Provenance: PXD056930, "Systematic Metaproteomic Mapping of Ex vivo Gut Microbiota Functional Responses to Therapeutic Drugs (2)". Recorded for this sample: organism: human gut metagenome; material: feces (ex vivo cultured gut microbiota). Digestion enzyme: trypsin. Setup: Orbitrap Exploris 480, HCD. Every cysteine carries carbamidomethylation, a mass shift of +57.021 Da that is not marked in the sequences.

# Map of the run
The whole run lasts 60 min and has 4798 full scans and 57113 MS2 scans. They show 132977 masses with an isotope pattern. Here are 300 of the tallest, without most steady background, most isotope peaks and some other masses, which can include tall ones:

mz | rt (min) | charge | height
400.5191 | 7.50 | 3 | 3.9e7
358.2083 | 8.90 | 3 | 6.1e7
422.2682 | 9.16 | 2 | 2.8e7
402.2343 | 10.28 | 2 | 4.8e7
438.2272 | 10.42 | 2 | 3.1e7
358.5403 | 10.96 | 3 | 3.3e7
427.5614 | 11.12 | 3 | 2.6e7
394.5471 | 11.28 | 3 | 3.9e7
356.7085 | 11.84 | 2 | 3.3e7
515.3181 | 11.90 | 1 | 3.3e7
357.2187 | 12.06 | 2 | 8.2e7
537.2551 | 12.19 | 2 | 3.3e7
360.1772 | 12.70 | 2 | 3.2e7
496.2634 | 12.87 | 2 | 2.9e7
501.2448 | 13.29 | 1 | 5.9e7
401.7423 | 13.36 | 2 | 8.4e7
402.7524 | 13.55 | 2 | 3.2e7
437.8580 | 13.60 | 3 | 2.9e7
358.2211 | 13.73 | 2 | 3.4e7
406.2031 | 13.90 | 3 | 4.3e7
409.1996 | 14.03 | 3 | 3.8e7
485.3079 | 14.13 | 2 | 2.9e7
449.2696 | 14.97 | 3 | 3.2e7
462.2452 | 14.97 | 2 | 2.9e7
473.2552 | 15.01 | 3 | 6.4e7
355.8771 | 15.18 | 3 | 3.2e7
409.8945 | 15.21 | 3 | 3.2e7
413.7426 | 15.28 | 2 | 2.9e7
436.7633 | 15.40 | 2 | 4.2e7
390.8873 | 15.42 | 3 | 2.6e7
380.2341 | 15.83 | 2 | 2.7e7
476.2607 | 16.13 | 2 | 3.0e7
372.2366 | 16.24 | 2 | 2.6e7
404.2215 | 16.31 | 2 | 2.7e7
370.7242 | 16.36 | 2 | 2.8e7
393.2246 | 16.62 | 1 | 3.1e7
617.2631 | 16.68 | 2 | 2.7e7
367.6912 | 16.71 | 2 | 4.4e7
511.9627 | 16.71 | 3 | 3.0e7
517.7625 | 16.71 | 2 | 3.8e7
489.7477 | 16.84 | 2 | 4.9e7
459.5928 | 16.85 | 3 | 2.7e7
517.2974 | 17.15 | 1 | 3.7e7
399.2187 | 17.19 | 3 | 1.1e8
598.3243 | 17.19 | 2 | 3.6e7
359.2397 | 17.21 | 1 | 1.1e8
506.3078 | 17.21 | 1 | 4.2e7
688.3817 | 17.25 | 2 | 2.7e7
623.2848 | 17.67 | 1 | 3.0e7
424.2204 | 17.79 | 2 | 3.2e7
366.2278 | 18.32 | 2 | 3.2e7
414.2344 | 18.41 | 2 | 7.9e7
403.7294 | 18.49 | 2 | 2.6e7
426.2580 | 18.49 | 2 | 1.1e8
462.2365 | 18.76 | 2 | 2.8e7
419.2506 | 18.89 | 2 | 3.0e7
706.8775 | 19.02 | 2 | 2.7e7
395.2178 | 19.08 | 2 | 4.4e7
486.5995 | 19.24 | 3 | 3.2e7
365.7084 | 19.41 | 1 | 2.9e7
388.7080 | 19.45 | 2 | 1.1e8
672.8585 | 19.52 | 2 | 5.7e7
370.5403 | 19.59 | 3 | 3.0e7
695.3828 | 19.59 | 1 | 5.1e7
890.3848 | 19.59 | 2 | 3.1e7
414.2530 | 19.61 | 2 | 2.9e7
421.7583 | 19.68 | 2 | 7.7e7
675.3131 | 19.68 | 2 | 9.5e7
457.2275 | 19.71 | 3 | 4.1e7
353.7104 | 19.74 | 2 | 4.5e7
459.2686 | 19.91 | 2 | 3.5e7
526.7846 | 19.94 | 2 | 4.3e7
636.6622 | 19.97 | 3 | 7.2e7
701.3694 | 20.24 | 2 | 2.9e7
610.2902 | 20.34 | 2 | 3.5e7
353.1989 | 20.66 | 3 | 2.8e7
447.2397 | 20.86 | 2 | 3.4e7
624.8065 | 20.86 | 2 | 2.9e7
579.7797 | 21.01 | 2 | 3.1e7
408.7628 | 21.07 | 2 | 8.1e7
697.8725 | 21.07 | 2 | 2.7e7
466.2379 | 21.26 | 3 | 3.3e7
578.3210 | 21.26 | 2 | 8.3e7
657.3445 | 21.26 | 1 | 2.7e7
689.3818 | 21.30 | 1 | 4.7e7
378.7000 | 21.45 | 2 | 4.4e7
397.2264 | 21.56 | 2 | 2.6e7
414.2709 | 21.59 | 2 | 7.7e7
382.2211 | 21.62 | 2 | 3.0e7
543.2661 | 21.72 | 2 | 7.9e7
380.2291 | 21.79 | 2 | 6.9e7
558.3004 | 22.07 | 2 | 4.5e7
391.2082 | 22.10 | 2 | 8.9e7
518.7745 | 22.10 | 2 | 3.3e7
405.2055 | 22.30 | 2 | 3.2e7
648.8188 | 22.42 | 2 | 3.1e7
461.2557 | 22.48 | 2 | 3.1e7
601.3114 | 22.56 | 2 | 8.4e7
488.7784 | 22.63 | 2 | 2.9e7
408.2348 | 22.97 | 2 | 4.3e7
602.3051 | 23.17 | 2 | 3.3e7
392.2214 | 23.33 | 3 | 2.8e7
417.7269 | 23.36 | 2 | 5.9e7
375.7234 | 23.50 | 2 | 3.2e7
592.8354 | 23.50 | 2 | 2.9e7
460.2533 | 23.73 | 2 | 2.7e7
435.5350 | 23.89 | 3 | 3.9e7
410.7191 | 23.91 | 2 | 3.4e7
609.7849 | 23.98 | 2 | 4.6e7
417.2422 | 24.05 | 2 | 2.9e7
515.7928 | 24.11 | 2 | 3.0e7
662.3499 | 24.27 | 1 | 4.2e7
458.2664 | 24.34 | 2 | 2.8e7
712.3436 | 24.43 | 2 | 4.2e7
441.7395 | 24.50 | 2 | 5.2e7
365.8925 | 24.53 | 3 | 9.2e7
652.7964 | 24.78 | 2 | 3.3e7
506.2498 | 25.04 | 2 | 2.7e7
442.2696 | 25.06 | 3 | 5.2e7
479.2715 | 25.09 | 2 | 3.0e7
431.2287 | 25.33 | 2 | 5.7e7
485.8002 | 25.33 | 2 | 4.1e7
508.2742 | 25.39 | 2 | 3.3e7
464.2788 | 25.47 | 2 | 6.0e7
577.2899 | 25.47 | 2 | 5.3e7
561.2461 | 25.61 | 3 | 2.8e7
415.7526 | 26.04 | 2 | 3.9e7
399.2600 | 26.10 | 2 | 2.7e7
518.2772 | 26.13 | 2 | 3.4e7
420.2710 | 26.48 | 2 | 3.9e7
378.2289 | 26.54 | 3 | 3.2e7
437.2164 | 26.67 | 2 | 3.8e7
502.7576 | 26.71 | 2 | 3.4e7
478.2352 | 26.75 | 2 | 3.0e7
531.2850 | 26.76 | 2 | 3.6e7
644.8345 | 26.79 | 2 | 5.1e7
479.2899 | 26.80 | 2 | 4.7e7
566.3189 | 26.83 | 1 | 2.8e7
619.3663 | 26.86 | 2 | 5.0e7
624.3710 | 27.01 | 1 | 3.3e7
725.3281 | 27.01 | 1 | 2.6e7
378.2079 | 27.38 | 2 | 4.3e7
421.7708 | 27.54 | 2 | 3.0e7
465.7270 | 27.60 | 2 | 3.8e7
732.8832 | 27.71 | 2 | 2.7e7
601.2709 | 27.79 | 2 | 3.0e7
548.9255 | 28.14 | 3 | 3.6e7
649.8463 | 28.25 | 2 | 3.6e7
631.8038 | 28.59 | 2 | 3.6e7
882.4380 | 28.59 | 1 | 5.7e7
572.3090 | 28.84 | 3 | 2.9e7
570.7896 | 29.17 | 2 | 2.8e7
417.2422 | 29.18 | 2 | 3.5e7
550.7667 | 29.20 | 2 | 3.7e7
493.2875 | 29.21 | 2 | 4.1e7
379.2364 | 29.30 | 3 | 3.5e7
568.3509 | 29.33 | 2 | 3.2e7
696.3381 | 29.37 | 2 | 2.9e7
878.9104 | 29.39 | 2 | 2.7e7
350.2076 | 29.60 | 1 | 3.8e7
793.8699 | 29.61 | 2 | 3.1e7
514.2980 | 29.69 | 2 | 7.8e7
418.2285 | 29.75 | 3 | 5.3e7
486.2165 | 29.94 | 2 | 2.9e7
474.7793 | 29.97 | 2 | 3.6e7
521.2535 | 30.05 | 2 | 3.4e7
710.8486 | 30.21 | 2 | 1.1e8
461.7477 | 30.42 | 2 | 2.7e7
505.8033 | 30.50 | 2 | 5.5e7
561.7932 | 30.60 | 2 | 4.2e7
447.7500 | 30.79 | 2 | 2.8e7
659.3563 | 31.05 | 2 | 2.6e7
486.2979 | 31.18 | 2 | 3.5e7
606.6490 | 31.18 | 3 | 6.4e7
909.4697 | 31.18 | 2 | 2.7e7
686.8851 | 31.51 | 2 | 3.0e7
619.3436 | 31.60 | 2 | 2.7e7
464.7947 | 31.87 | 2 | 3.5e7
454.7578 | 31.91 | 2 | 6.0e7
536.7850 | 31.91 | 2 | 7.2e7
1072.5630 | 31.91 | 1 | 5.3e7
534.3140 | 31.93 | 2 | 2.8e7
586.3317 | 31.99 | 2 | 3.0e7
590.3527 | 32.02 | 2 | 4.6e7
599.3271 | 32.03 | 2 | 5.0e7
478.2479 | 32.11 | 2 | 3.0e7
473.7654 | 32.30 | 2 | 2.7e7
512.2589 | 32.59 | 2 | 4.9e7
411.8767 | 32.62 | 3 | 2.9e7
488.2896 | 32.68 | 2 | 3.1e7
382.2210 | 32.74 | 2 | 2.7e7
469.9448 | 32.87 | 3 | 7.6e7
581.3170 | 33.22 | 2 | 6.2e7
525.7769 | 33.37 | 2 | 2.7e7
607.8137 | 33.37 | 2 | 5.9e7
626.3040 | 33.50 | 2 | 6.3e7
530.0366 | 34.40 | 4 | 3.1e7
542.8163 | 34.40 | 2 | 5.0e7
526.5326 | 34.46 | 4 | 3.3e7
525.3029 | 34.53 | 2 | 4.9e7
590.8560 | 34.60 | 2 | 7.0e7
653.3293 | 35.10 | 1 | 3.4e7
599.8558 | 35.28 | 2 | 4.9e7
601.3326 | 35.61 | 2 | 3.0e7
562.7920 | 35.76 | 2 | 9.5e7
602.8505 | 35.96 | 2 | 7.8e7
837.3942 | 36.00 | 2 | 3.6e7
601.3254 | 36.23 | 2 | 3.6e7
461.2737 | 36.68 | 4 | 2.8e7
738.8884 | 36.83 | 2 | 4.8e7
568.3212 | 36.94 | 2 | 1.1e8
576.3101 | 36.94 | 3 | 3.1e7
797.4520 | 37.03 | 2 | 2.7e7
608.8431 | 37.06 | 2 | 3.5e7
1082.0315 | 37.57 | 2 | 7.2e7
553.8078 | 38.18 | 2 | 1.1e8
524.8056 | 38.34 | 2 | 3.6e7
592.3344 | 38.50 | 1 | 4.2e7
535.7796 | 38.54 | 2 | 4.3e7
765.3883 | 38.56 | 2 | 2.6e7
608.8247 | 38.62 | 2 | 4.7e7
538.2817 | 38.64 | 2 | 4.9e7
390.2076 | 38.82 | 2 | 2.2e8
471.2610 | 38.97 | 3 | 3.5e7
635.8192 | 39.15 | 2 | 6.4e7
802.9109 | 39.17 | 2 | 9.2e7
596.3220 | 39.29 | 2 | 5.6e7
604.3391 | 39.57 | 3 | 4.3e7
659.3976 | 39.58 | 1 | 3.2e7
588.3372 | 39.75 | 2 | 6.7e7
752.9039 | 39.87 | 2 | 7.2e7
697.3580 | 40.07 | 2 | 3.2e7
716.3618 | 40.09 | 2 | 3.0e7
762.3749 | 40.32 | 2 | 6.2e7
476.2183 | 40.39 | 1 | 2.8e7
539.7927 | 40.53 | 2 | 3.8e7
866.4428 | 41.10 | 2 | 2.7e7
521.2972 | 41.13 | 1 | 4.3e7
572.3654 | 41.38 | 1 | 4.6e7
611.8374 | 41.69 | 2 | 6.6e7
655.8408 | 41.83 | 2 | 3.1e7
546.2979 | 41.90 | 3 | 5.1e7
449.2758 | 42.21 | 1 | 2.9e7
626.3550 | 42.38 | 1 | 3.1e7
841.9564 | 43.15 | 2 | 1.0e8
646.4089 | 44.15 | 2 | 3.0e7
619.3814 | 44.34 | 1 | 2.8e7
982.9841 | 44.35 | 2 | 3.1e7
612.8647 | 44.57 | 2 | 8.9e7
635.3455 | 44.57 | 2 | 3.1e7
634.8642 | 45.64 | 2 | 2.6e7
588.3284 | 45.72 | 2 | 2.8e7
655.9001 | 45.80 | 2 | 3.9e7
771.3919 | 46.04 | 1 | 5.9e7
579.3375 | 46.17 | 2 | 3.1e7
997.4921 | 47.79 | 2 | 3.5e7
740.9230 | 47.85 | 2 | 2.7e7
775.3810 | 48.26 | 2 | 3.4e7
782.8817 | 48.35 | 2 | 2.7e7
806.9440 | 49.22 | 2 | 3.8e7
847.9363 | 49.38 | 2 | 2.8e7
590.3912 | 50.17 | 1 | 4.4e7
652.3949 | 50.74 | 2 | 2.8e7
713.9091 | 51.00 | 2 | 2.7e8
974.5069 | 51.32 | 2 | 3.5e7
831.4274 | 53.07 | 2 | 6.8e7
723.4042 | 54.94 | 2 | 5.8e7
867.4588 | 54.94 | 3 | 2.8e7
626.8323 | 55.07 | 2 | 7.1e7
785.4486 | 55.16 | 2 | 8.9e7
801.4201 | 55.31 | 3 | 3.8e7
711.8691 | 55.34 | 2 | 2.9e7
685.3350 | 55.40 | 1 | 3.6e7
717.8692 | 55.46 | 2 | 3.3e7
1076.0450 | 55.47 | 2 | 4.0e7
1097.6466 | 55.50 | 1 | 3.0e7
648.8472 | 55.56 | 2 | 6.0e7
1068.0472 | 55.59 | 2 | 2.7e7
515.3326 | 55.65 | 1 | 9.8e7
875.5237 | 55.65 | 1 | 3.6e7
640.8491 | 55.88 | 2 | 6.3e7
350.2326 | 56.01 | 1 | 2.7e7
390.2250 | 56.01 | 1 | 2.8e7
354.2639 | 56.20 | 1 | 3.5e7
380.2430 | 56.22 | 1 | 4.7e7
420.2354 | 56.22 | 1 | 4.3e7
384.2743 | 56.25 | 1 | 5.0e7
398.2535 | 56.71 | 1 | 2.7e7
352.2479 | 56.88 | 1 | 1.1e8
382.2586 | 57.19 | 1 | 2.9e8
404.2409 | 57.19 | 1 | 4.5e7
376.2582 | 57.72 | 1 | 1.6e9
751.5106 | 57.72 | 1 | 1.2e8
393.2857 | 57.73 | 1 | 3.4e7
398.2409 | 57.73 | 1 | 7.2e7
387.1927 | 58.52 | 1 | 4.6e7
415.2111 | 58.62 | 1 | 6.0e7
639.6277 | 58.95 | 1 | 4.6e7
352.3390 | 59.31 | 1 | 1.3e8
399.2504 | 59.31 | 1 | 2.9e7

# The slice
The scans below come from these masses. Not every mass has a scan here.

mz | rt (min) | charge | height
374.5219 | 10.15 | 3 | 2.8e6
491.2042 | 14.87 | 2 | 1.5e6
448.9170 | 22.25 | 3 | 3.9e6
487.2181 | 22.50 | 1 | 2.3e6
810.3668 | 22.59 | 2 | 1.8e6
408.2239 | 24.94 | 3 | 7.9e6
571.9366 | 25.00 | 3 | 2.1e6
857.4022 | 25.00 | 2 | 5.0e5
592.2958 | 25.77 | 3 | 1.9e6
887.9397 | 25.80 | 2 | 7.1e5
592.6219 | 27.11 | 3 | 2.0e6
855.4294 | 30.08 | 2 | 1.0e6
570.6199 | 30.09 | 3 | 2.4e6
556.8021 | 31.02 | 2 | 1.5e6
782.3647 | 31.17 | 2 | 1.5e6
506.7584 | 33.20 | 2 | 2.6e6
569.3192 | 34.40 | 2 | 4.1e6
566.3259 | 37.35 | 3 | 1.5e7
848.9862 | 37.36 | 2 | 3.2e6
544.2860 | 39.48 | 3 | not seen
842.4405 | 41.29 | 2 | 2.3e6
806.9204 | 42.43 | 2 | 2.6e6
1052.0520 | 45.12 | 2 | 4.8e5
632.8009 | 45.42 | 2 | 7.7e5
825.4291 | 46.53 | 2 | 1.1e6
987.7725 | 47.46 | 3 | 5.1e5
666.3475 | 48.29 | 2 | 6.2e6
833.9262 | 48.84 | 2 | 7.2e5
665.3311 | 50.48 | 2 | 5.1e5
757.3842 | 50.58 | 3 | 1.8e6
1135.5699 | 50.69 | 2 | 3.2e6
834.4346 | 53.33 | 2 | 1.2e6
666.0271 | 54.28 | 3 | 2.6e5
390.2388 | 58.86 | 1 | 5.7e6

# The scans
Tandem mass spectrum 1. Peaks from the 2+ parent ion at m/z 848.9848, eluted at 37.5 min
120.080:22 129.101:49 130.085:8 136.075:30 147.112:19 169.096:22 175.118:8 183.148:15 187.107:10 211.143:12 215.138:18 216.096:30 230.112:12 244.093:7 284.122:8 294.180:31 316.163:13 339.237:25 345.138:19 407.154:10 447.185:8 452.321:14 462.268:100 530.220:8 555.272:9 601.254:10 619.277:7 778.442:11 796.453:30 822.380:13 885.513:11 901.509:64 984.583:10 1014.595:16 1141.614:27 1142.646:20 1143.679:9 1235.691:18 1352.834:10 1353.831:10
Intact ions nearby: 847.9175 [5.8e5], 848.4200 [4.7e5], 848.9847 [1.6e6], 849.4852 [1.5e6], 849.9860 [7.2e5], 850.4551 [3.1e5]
Sequence: TNEPIKIPAATVPAFK (prob. 99%)
Fragment assignments:
147.112	y1
294.180	y2
462.268	y4
901.509	y9
1014.595	y10
216.096	b2
345.138	b3
555.272	b5
796.453	b7
1235.691	b12
129.101	y1-H2O
130.085	y1-NH3
778.442	b7-H2O
169.096	PA internal
183.148	PI-CO internal
211.143	PI internal
244.093	NE internal
316.163	PAF internal
339.237	PIK internal
452.321	PIKI internal
120.080	imm(F)

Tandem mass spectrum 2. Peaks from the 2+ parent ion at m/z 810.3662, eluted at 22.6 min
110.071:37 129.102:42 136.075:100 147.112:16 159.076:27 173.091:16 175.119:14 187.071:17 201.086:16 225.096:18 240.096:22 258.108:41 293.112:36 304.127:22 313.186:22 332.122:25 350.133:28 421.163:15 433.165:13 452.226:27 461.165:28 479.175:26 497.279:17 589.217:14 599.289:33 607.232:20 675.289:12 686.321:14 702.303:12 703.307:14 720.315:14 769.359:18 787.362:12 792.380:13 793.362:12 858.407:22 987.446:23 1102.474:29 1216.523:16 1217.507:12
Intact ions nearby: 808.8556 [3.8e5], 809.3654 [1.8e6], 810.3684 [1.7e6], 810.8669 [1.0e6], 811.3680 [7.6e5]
Sequence: HSQVFSTAEDNQSAV (prob. 99%)
Fragment assignments:
225.096	b2
452.226	b4
599.289	b5
686.321	b6
787.362	b7
858.407	b8
987.446	b9
1102.474	b10
1216.523	b11
769.359	b7-H2O
110.071	imm(H)

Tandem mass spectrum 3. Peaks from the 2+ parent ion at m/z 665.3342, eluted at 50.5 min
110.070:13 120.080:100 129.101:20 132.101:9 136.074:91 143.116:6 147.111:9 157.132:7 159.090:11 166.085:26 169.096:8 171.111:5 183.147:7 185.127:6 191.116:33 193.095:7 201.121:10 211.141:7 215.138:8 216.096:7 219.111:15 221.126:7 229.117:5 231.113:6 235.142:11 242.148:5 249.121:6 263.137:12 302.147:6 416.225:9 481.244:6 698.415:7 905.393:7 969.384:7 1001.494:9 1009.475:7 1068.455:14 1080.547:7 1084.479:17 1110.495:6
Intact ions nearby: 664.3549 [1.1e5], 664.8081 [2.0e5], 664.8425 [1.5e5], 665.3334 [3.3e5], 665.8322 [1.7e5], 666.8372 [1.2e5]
Sequence: KTNLAGLMDGYF (prob. 55%)
Fragment assignments:
166.085	y1
698.415	b7
1001.494	b10
143.116	GL-CO internal
157.132	LA-CO internal
171.111	GL internal
185.127	LA internal
216.096	TN internal
242.148	LAG internal
120.080	imm(F)
136.074	imm(Y)

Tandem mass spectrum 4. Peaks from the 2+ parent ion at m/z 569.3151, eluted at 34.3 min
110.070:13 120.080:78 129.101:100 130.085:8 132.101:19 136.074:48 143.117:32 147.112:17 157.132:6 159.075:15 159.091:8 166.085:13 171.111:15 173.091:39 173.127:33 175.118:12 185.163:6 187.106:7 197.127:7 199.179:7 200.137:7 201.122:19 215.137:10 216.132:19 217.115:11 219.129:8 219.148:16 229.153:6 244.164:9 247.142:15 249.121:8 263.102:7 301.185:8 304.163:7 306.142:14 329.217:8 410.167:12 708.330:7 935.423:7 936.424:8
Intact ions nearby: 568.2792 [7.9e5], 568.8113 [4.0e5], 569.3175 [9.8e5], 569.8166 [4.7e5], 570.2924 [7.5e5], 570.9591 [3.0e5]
Sequence: no reliable match

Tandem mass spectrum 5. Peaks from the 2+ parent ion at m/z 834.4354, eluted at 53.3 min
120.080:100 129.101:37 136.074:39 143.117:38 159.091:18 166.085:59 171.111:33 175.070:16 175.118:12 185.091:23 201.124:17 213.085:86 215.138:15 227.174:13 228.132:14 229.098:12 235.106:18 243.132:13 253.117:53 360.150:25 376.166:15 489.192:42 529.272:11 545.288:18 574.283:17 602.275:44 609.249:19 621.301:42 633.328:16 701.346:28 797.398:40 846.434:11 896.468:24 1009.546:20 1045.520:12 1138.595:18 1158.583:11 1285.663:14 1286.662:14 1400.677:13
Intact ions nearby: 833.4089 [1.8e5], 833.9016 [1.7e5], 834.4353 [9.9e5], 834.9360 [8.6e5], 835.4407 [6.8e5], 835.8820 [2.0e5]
Sequence: VAPDFELVKTDLSSF (prob. 99%)
Fragment assignments:
166.085	y1
253.117	y2
797.398	y7
896.468	y8
1009.546	y9
1138.595	y10
1285.663	y11
1400.677	y12
171.111	b2
235.106	y2-H2O
143.117	a2
175.070	SS internal
185.091	PD-CO internal
201.124	LS internal
213.085	PD internal
215.138	EL-CO internal
243.132	EL internal
360.150	PDF internal
489.192	PDFE internal
602.275	PDFEL internal
701.346	PDFELV internal
120.080	imm(F)
1286.662	y11 isotope

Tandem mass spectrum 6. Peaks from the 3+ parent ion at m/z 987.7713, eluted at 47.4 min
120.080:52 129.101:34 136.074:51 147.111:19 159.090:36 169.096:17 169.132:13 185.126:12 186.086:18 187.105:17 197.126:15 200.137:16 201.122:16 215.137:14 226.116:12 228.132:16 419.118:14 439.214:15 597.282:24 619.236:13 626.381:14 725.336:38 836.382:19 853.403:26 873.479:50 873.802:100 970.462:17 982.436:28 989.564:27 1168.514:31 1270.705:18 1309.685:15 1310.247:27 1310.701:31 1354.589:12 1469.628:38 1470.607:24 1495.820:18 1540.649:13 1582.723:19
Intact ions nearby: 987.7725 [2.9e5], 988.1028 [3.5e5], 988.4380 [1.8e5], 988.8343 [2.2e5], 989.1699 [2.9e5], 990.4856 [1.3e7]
Sequence: MDGDSLPVSSFVANAN(deam)GEWEQGASAYEK selected as M+1 (prob. 80%); MDGDSLPVSSFVAN(deam)ANGEWEQGASAYEK selected as M+1 (prob. 5%); MDGDSLPVSSFVANANGEWEQGASAYEK selected as M+2 (prob. 5%)
A deamidated peptide is hard to tell from a heavier isotope of the unmodified one.
Fragment assignments for the first candidate:
147.111	y1
439.214	y3
597.282	y5
725.336	y7
853.403	y8
982.436	y9
1168.514	y10
1354.589	y12
1469.628	y13
1540.649	y14
419.118	b4
619.236	b6
129.101	y1-H2O
836.382	y8-NH3
169.096	VS-H2O internal
169.132	PV-CO internal
186.086	AN internal
187.105	VS internal
197.126	PV internal
201.122	SL internal
120.080	imm(F)
136.074	imm(Y)
159.090	imm(W)

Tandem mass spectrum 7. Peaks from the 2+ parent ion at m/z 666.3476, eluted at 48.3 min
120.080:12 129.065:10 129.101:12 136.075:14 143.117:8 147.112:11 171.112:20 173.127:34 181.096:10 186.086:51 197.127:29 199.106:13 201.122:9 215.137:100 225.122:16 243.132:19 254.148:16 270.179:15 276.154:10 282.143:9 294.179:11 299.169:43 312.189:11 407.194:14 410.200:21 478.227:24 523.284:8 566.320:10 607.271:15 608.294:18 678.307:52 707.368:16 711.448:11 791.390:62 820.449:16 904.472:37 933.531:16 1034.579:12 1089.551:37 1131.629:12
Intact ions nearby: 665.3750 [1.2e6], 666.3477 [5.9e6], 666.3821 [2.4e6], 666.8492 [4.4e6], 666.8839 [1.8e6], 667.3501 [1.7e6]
Sequence: GLQEITDWIEK (prob. 99%)
Fragment assignments:
147.112	y1
276.154	y2
791.390	y6
904.472	y7
171.112	b2
299.169	b3
129.101	y1-H2O
282.143	b3-NH3
410.200	b4-H2O
523.284	b5-H2O
143.117	a2

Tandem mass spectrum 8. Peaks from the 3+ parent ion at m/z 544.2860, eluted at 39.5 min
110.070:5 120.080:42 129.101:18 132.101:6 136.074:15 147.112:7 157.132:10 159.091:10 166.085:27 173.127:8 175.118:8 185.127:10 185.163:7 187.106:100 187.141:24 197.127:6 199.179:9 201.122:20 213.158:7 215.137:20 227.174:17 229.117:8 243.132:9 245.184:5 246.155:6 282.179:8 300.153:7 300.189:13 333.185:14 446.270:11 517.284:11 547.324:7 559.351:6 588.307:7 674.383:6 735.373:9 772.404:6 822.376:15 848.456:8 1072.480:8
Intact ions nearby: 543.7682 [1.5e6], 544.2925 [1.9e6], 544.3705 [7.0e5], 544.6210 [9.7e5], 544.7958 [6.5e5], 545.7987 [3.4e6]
Sequence: SN(deam)NIRIEEDLLGTR (prob. 65%); SNN(deam)IRIEEDLLGTR (prob. 20%)
The site of the modification is ambiguous.
Fragment assignments for the first candidate:
175.118	y1
333.185	y3
446.270	y4
559.351	y5
674.383	y6
772.404	y13 2+
1072.480	b9

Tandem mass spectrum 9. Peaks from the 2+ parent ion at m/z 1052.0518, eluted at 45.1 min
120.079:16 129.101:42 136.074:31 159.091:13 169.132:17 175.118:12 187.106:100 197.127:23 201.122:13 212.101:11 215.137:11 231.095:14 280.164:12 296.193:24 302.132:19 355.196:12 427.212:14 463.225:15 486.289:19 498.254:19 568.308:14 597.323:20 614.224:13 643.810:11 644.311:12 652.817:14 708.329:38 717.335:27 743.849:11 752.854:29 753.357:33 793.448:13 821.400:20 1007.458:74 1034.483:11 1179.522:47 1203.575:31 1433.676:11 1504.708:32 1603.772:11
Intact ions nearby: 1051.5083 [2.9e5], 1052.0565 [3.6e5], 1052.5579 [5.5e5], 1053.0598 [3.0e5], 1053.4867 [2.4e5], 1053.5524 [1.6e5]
Sequence: KTAEDYLGEPVTEAVITVPA (prob. 90%)
Fragment assignments:
187.106	y2
821.400	b7
1007.458	b9
1203.575	b11
652.817	b12 2+
1433.676	b13
717.335	b13 2+
1504.708	b14
752.854	b14 2+
1603.772	b15
643.810	b12-H2O 2+
644.311	b12-NH3 2+
708.329	b13-H2O 2+
743.849	b14-H2O 2+
169.132	PV-CO internal
197.127	PV internal
201.122	VT internal
215.137	IT internal
231.095	TE internal
302.132	TAE internal
427.212	EPVT internal
498.254	PVTEA internal
597.323	PVTEAV internal
136.074	imm(Y)
753.357	b14 2+ isotope

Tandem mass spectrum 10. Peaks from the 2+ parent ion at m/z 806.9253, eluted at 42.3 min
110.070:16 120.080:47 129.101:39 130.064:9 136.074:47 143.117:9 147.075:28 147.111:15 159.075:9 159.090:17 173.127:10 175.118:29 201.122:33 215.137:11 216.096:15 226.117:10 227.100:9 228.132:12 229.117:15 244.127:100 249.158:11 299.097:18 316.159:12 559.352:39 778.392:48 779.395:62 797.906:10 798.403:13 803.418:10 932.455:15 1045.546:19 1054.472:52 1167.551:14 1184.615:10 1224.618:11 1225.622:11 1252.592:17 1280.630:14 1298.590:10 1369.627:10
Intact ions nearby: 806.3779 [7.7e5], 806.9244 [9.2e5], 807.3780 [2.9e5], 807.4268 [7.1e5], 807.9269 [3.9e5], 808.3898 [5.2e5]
Sequence: SN(-nh3)NIRIEEDLLGTR (prob. 20%); SNN(-nh3)IRIEEDLLGTR (prob. 20%)
The site of the modification is ambiguous.
Fragment assignments for the first candidate:
175.118	y1
559.352	y5
803.418	y7
932.455	y8
1045.546	y9
299.097	b3
1054.472	b9
1167.551	b10
1280.630	b11
316.159	y3-NH3
1184.615	y10-NH3
797.906	prec-H2O 2+
798.403	prec-NH3 2+

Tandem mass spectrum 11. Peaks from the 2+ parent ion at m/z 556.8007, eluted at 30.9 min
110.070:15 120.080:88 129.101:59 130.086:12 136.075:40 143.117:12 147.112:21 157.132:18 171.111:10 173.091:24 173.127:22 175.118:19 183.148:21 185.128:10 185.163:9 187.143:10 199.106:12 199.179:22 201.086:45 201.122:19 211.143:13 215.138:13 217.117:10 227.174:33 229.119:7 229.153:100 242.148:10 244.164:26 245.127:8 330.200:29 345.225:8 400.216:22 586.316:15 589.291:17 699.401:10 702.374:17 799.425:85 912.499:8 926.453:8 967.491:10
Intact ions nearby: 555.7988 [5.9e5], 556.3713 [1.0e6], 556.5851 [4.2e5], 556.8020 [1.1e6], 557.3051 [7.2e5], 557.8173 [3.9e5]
Sequence: AEIPLEDAVR (prob. 99%)
Fragment assignments:
175.118	y1
345.225	y3
589.291	y5
702.374	y6
799.425	y7
400.216	y7 2+
201.086	b2
173.091	a2

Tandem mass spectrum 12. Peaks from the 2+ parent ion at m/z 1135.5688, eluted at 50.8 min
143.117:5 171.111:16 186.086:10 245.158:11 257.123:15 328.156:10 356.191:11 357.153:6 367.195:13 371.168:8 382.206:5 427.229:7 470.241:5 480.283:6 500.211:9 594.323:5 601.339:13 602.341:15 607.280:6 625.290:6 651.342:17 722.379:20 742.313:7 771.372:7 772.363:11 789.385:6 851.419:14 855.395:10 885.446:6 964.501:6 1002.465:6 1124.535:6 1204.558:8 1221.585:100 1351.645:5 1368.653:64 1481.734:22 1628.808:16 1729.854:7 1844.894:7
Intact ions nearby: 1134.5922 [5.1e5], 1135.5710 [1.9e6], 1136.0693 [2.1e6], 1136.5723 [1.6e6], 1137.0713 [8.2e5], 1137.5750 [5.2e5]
Sequence: VAGQANTFIFPCIEAGNIGYK (prob. 99%)
Fragment assignments:
367.195	y3
480.283	y4
594.323	y5
651.342	y6
722.379	y7
851.419	y8
964.501	y9
1124.535	y10
1221.585	y11
1368.653	y12
1481.734	y13
1628.808	y14
1729.854	y15
171.111	b2
356.191	b4
427.229	b5
789.385	b8
1204.558	y11-NH3
625.290	b7-NH3
771.372	b8-H2O
772.363	b8-NH3
885.446	b9-NH3
143.117	a2
186.086	GQ internal
257.123	AGQ internal
371.168	GQAN internal
500.211	PCIE internal

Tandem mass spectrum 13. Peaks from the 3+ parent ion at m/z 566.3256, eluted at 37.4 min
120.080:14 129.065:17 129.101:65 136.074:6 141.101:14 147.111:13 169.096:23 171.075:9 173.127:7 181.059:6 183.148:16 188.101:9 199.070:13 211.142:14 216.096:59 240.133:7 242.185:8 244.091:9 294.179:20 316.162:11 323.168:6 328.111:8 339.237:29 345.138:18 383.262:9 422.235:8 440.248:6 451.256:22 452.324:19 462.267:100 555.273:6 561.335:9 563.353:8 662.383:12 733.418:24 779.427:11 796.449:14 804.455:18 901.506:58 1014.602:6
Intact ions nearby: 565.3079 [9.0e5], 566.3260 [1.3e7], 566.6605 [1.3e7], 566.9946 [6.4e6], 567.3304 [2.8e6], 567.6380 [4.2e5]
Same neutral mass as scan 1, at another charge and at about the same time. The peaks in common include scan 1's b2, b3, b5, b7, y1, y2, y4 and y9.
Sequence: TNEPIKIPAATVPAFK (prob. 99%)
Fragment assignments:
147.111	y1
294.179	y2
462.267	y4
561.335	y5
662.383	y6
733.418	y7
804.455	y8
901.506	y9
451.256	y9 2+
216.096	b2
345.138	b3
555.273	b5
796.449	b7
129.101	y1-H2O
199.070	b2-NH3
328.111	b3-NH3
779.427	b7-NH3
188.101	a2
141.101	PA-CO internal
169.096	PA internal
183.148	PI-CO internal
211.142	PI internal
240.133	PAA internal
242.185	IK internal
244.091	NE internal
316.162	PAF internal
339.237	PIK internal
440.248	PAATV internal
120.080	imm(F)

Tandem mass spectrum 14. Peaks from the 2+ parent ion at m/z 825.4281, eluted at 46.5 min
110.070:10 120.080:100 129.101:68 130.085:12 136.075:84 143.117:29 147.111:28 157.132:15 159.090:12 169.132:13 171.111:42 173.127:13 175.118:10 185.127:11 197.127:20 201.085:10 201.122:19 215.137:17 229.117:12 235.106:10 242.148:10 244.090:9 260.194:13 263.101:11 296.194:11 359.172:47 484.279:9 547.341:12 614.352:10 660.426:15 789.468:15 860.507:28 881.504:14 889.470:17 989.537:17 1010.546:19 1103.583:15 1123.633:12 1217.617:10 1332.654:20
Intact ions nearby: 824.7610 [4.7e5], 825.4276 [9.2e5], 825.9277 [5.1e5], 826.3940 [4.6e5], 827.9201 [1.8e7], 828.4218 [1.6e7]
Sequence: VAFDNNEAELSSLLK (prob. 99%)
Fragment assignments:
147.111	y1
260.194	y2
547.341	y5
660.426	y6
789.468	y7
860.507	y8
989.537	y9
1103.583	y10
1217.617	y11
1332.654	y12
171.111	b2
129.101	y1-H2O
130.085	y1-NH3
143.117	a2
173.127	LS-CO internal
201.085	EA internal
201.122	LS internal
235.106	FD-CO internal
244.090	NE internal
263.101	FD internal
120.080	imm(F)

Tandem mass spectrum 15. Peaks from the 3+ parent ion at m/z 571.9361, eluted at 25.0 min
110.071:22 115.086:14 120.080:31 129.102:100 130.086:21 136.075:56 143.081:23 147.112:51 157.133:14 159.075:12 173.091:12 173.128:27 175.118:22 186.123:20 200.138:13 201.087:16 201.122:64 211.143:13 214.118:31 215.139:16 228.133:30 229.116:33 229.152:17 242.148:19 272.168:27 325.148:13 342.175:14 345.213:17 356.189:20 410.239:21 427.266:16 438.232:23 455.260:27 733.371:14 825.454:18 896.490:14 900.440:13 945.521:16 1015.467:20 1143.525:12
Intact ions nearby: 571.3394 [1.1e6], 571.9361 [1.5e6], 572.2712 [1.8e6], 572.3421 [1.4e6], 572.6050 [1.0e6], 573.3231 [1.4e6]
Sequence: VEAAAEQDYEEFGKK (prob. 90%)
Fragment assignments:
147.112	y1
900.440	y7
1015.467	y8
1143.525	y9
229.116	b2
129.102	y1-H2O
130.086	y1-NH3
201.122	a2
214.118	AAA internal
120.080	imm(F)
136.075	imm(Y)

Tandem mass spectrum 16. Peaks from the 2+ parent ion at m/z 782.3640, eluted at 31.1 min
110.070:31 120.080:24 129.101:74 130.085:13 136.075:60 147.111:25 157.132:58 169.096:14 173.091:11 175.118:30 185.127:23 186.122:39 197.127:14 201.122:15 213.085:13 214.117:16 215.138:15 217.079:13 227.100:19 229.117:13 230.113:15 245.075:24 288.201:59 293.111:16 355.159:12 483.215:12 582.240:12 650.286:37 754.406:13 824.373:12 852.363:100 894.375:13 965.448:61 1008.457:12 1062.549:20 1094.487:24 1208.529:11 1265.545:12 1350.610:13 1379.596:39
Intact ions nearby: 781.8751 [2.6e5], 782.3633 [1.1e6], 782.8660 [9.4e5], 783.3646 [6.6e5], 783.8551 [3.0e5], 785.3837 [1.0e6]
Sequence: ALGGGNELAMSCDIR (prob. 99%)
Fragment assignments:
175.118	y1
288.201	y2
650.286	y5
852.363	y7
965.448	y8
1094.487	y9
1208.529	y10
1265.545	y11
1379.596	y13
185.127	b2
157.132	a2
201.122	DI-CO internal
229.117	DI internal

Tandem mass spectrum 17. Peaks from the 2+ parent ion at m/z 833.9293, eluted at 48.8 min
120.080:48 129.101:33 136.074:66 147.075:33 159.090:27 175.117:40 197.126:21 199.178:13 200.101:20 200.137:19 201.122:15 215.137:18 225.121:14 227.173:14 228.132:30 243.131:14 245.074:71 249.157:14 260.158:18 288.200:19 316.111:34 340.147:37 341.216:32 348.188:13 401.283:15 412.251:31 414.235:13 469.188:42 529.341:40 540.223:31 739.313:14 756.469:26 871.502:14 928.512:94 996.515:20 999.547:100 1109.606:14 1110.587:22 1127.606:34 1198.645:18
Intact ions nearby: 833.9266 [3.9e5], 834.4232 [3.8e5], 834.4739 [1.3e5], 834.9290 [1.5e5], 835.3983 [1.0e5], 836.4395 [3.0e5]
Sequence: (pyro)-QLDEAQAGDNIGALLR (prob. 90%)
Fragment assignments:
175.117	y1
288.200	y2
401.283	y3
529.341	y5
756.469	y7
928.512	y9
999.547	y10
1127.606	y11
1198.645	y12
225.121	b2
340.147	b3
469.188	b4
540.223	b5
739.313	b7
1110.587	y11-NH3
197.126	a2
199.178	LL-CO internal
200.101	AQ internal
200.137	NI-CO internal
227.173	LL internal
228.132	NI internal
245.074	DE internal
316.111	DEA internal

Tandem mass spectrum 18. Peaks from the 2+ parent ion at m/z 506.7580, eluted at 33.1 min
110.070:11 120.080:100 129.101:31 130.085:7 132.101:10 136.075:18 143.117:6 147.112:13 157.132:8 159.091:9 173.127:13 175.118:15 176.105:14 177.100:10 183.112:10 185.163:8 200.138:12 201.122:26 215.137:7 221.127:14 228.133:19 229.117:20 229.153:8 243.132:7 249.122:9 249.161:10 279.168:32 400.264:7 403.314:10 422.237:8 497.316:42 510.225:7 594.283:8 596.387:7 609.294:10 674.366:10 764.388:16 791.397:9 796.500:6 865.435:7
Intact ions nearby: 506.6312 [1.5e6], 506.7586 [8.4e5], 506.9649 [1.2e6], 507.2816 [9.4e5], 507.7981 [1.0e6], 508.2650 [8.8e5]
Sequence: FTGLGDFGAK (prob. 99%)
Fragment assignments:
147.112	y1
422.237	y4
594.283	y6
764.388	y8
865.435	y9
249.122	b2
129.101	y1-H2O
130.085	y1-NH3
200.138	y2-H2O
201.122	y2-NH3
221.127	a2
228.133	GLG internal
120.080	imm(F)

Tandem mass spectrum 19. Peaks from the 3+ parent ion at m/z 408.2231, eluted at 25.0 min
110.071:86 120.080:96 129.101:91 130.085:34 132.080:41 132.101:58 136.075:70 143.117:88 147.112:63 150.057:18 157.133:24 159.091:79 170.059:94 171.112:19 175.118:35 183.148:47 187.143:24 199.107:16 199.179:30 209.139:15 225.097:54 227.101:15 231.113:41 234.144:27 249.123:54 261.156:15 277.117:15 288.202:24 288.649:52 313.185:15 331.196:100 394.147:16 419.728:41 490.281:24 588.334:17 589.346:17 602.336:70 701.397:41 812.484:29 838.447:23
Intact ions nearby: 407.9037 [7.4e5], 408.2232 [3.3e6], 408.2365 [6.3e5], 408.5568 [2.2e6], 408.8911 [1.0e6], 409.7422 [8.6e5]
Sequence: unidentified

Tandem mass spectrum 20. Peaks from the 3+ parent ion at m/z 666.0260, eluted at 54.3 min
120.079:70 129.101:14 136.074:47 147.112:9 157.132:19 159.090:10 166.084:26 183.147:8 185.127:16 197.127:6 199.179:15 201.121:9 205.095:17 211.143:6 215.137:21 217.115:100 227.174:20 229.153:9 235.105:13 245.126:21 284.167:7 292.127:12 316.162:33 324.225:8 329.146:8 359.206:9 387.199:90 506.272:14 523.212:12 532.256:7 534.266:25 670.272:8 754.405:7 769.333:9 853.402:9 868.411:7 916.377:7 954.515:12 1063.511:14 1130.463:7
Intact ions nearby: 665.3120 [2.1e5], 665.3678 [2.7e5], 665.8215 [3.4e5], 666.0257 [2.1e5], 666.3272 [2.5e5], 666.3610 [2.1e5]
Sequence: LASGEQLTELTVDEILHK (prob. 90%)
Fragment assignments:
147.112	y1
284.167	y2
754.405	y6
954.515	y8
185.127	b2
129.101	y1-H2O
157.132	a2

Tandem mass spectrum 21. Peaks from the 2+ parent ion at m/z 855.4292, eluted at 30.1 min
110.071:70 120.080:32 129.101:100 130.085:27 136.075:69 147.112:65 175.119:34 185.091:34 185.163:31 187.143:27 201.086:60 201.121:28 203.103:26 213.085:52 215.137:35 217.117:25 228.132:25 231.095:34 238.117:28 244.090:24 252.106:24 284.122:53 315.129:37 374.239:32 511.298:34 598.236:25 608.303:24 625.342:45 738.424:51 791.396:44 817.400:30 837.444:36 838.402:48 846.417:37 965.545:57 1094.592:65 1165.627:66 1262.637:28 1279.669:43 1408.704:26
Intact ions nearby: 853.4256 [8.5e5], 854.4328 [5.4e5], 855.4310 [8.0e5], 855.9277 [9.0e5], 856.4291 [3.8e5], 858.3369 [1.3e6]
Sequence: ETAENAENLLNHNLK (prob. 99%)
Fragment assignments:
147.112	y1
374.239	y3
511.298	y4
625.342	y5
738.424	y6
965.545	y8
1094.592	y9
1165.627	y10
1279.669	y11
1408.704	y12
231.095	b2
129.101	y1-H2O
130.085	y1-NH3
608.303	y5-NH3
1262.637	y11-NH3
213.085	b2-H2O
284.122	b3-H2O
598.236	b6-H2O
203.103	a2
846.417	prec-H2O 2+
201.086	AE internal
228.132	NL internal
244.090	EN internal
252.106	NH internal
315.129	AEN internal
110.071	imm(H)

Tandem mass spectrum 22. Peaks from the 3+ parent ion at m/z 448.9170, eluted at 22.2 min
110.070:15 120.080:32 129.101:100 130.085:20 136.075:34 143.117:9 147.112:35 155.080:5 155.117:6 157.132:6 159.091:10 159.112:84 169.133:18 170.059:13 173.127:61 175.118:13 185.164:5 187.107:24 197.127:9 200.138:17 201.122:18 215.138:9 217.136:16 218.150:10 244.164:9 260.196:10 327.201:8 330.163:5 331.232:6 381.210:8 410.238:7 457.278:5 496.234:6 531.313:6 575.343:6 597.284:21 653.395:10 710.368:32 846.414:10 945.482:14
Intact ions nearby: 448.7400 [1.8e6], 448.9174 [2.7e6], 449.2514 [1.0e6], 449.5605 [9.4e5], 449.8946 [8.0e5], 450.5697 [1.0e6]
Sequence: TVAKVDEAAEALK (prob. 99%)
Fragment assignments:
147.112	y1
260.196	y2
331.232	y3
531.313	y5
846.414	y8
945.482	y9
201.122	b2
129.101	y1-H2O
130.085	y1-NH3
173.127	a2
244.164	a3

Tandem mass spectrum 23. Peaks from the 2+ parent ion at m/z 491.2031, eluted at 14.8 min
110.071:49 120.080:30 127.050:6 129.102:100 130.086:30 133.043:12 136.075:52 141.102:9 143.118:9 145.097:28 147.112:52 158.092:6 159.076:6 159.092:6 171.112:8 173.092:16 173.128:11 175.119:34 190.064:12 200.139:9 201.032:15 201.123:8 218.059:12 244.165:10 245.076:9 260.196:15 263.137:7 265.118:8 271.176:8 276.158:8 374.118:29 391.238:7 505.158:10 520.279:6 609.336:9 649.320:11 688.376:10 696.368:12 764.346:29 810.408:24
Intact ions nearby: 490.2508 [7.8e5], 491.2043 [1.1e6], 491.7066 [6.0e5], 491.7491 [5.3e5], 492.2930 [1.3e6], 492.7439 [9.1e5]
Sequence: GCDEEMIK (prob. 99%)
Fragment assignments:
147.112	y1
260.196	y2
391.238	y3
520.279	y4
649.320	y5
764.346	y6
218.059	b2
129.102	y1-H2O
130.086	y1-NH3
190.064	a2
374.118	DEE internal
505.158	DEEM internal
133.043	imm(C(cam))

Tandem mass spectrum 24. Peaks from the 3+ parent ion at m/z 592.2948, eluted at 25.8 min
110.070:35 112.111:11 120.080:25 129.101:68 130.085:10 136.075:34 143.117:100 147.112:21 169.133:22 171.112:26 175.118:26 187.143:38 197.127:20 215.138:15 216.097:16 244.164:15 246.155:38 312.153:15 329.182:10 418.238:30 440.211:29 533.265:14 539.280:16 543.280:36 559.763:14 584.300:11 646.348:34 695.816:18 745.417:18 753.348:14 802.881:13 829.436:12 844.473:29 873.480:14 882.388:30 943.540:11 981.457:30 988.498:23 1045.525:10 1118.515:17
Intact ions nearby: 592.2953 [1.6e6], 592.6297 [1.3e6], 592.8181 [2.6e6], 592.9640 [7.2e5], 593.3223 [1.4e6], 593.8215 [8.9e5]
Sequence: GITINSAHVEYQTDAR (prob. 99%)
Fragment assignments:
175.118	y1
246.155	y2
753.348	y6
882.388	y7
981.457	y8
1118.515	y9
559.763	y9 2+
695.816	y12 2+
802.881	y14 2+
171.112	b2
143.117	a2
244.164	a3
187.143	IT-CO internal
197.127	IT-H2O internal
215.138	IT internal
329.182	TIN internal
110.070	imm(H)
136.075	imm(Y)

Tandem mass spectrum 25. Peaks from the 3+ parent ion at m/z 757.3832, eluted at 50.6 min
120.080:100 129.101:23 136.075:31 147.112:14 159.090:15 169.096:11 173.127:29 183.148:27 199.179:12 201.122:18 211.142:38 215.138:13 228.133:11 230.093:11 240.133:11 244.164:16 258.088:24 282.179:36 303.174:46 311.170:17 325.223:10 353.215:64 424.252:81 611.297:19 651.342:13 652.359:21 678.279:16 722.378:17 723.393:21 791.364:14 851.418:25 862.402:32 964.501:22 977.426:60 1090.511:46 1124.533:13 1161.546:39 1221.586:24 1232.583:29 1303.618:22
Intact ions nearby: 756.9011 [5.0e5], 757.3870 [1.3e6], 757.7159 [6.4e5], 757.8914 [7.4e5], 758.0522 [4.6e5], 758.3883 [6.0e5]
Same neutral mass as scan 12, at another charge and at about the same time. The peaks in common include scan 12's y6, y7, y8, y9, y10 and y11.
Sequence: VAGQANTFIFPCIEAGNIGYK (prob. 90%)
Fragment assignments:
147.112	y1
651.342	y6
722.378	y7
851.418	y8
964.501	y9
1124.533	y10
1221.586	y11
611.297	y11 2+
228.133	b3
129.101	y1-H2O
120.080	imm(F)
136.075	imm(Y)

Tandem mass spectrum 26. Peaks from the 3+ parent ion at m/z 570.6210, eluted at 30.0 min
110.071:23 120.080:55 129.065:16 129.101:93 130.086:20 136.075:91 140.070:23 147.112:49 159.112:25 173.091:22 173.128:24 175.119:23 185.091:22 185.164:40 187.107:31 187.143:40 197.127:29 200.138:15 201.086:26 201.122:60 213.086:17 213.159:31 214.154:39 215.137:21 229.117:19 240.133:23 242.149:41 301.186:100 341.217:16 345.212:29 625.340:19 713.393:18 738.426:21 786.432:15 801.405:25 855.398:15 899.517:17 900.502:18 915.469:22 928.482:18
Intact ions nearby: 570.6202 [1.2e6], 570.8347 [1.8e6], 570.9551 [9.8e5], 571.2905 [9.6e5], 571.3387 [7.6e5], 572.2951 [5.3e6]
Same neutral mass as scan 21, in a different charge state and at about the same time. Recurring here: that scan's y1, y5 and y6.
Sequence: ETAENAENLLNHNLK (prob. 60%)
Fragment assignments:
147.112	y1
625.340	y5
738.426	y6
129.101	y1-H2O
130.086	y1-NH3
213.086	b2-H2O
110.071	imm(H)

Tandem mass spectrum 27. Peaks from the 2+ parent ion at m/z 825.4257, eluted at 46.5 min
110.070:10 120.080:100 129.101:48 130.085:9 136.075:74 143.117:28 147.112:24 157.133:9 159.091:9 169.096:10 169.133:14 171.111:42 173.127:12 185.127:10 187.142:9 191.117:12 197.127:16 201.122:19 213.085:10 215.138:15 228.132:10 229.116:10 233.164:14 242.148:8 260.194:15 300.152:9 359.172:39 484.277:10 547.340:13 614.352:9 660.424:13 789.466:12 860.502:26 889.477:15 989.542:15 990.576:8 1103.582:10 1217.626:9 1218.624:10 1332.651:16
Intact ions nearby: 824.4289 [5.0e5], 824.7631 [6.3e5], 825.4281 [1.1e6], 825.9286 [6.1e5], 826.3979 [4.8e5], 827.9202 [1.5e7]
Same precursor as scan 14 and at about the same time. The peaks in common include that scan's y5, y6, y7, y8, y9, y10, y11 and y12.
Sequence: VAFDNNEAELSSLLK (prob. 99%)
Fragment assignments:
147.112	y1
260.194	y2
547.340	y5
660.424	y6
789.466	y7
860.502	y8
989.542	y9
1103.582	y10
1217.626	y11
1332.651	y12
171.111	b2
129.101	y1-H2O
130.085	y1-NH3
143.117	a2
173.127	LS-CO internal
201.122	LS internal
120.080	imm(F)
1218.624	y11 isotope

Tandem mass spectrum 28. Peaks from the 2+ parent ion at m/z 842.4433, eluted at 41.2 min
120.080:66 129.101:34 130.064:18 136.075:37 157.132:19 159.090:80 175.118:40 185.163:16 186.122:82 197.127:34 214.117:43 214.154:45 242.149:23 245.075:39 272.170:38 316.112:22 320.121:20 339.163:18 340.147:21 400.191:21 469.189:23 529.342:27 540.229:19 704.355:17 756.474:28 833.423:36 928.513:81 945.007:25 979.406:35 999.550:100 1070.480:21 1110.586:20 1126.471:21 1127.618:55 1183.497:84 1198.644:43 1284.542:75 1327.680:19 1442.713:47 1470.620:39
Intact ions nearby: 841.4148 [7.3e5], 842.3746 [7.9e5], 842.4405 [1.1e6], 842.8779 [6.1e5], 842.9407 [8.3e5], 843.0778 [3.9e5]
Compared with scan 17, this peptide measures about 17.03 Da heavier. Recurring here: scan 17's y1, y5, y7, y9, y10, y11 and y12. Shifted by that mass: scan 17's b2 to 242.149.
Sequence: QLDEAQAGDNIGALLR (prob. 90%)
Fragment assignments:
175.118	y1
529.342	y5
756.474	y7
928.513	y9
999.550	y10
1127.618	y11
1198.644	y12
1327.680	y13
1442.713	y14
242.149	b2
1110.586	y11-NH3
339.163	b3-H2O
340.147	b3-NH3
469.189	b4-NH3
540.229	b5-NH3
214.154	a2
833.423	prec-H2O 2+
245.075	DE internal
316.112	DEA internal

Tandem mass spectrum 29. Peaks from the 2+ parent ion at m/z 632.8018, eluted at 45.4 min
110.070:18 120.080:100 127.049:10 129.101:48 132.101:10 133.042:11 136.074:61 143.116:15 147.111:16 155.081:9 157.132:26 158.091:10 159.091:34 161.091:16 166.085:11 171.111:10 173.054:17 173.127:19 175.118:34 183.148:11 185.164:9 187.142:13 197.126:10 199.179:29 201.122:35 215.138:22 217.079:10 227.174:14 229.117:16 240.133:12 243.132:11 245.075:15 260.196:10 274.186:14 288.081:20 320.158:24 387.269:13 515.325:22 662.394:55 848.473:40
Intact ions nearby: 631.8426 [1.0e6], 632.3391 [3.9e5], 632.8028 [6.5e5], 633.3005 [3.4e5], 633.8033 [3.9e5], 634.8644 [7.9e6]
Sequence: GDDEWFQIVR (prob. 99%)
Fragment assignments:
175.118	y1
274.186	y2
387.269	y3
515.325	y4
662.394	y5
848.473	y6
173.054	b2
288.081	b3
158.091	y1-NH3
217.079	DE-CO internal
245.075	DE internal
120.080	imm(F)
159.091	imm(W)

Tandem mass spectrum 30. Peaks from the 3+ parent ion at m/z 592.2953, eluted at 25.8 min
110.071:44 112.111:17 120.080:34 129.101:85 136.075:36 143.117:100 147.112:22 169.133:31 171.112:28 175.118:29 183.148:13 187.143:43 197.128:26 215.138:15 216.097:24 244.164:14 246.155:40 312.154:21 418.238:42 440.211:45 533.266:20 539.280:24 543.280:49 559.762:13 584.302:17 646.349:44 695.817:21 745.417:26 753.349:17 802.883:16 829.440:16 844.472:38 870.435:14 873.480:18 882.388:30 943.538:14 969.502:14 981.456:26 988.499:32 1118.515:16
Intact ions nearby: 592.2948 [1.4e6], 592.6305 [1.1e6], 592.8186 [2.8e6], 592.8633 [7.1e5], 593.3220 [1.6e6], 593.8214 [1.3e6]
Same precursor as scan 24 and at about the same time. Recurring here: that scan's y2, y6, y7, y8, y9, y9 2+, y12 2+ and y14 2+.
Sequence: GITINSAHVEYQTDAR (prob. 99%)
Fragment assignments:
175.118	y1
246.155	y2
753.349	y6
882.388	y7
981.456	y8
1118.515	y9
559.762	y9 2+
695.817	y12 2+
802.883	y14 2+
171.112	b2
143.117	a2
244.164	a3
110.071	imm(H)
136.075	imm(Y)

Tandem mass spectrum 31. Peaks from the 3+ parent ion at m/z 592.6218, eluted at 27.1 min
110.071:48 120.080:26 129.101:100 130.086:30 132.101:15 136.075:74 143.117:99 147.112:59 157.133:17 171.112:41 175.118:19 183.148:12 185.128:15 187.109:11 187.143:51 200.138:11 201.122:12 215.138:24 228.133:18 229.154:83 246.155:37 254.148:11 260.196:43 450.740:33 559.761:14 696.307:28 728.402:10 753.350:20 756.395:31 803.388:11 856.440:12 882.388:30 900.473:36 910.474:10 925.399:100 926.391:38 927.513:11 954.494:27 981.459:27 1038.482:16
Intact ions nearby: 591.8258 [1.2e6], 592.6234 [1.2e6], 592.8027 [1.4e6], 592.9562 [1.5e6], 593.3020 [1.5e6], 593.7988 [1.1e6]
Compared with scan 30, the neutral mass is about 0.98 Da heavier. Recurring here: that scan's b2, y1, y2, y6, y7, y8 and y9 2+. Shifted by that mass, divided by the ion's charge: that scan's y12 2+ to 696.307.
Sequence: GITIN(deam)SAHVEYQTDAR (prob. 95%)
Fragment assignments:
175.118	y1
246.155	y2
753.350	y6
882.388	y7
981.459	y8
559.761	y9 2+
696.307	y12 2+
171.112	b2
254.148	b3-H2O
143.117	a2
110.071	imm(H)
136.075	imm(Y)

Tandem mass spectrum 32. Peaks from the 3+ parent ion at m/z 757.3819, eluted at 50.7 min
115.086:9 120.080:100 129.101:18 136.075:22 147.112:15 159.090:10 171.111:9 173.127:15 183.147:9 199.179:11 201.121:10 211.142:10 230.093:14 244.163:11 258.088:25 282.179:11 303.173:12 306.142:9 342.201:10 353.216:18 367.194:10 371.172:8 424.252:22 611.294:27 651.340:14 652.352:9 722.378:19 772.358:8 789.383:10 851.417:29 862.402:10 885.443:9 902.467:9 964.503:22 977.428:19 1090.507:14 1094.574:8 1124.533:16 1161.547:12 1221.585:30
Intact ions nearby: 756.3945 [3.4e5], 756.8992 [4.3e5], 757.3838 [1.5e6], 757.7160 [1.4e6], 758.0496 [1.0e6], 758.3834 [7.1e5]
The same neutral mass as scan 12, at another charge and at about the same time. The peaks in common include scan 12's b8, y3, y6, y7, y8, y9, y10 and y11.
Sequence: VAGQANTFIFPCIEAGNIGYK (prob. 99%)
Fragment assignments:
147.112	y1
367.194	y3
651.340	y6
722.378	y7
851.417	y8
964.503	y9
1124.533	y10
1221.585	y11
611.294	y11 2+
171.111	b2
789.383	b8
902.467	b9
129.101	y1-H2O
772.358	b8-NH3
885.443	b9-NH3
230.093	PC-CO internal
258.088	PC internal
371.172	PCI internal
120.080	imm(F)
136.075	imm(Y)

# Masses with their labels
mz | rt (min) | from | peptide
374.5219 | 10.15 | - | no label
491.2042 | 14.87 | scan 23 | GCDEEMIK
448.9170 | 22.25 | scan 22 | TVAKVDEAAEALK
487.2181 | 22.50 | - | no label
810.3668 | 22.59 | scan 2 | HSQVFSTAEDNQSAV
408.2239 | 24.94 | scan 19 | no label
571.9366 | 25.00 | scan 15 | VEAAAEQDYEEFGKK
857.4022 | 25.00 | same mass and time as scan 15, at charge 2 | VEAAAEQDYEEFGKK
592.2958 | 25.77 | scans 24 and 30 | GITINSAHVEYQTDAR
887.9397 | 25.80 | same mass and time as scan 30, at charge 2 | GITINSAHVEYQTDAR
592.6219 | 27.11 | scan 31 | GITIN(deam)SAHVEYQTDAR
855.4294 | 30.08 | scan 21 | ETAENAENLLNHNLK
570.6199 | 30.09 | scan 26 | ETAENAENLLNHNLK (uncertain)
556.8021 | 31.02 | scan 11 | AEIPLEDAVR
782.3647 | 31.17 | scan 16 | ALGGGNELAMSCDIR
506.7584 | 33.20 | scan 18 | FTGLGDFGAK
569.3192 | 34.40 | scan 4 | no label
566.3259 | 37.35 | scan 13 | TNEPIKIPAATVPAFK
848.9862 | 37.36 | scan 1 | TNEPIKIPAATVPAFK
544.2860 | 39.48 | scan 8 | SN(deam)NIRIEEDLLGTR (site uncertain)
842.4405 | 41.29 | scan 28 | QLDEAQAGDNIGALLR
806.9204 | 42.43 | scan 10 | SN(-nh3)NIRIEEDLLGTR (only a guess)
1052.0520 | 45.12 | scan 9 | KTAEDYLGEPVTEAVITVPA
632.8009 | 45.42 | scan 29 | GDDEWFQIVR
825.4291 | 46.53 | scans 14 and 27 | VAFDNNEAELSSLLK
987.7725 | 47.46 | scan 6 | MDGDSLPVSSFVANAN(deam)GEWEQGASAYEK selected as M+1 (uncertain)
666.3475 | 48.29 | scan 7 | GLQEITDWIEK
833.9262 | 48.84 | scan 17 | (pyro)-QLDEAQAGDNIGALLR
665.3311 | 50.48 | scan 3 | KTNLAGLMDGYF (uncertain)
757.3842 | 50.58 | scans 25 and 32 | VAGQANTFIFPCIEAGNIGYK
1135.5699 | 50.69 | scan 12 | VAGQANTFIFPCIEAGNIGYK
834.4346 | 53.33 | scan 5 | VAPDFELVKTDLSSF
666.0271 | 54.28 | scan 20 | LASGEQLTELTVDEILHK
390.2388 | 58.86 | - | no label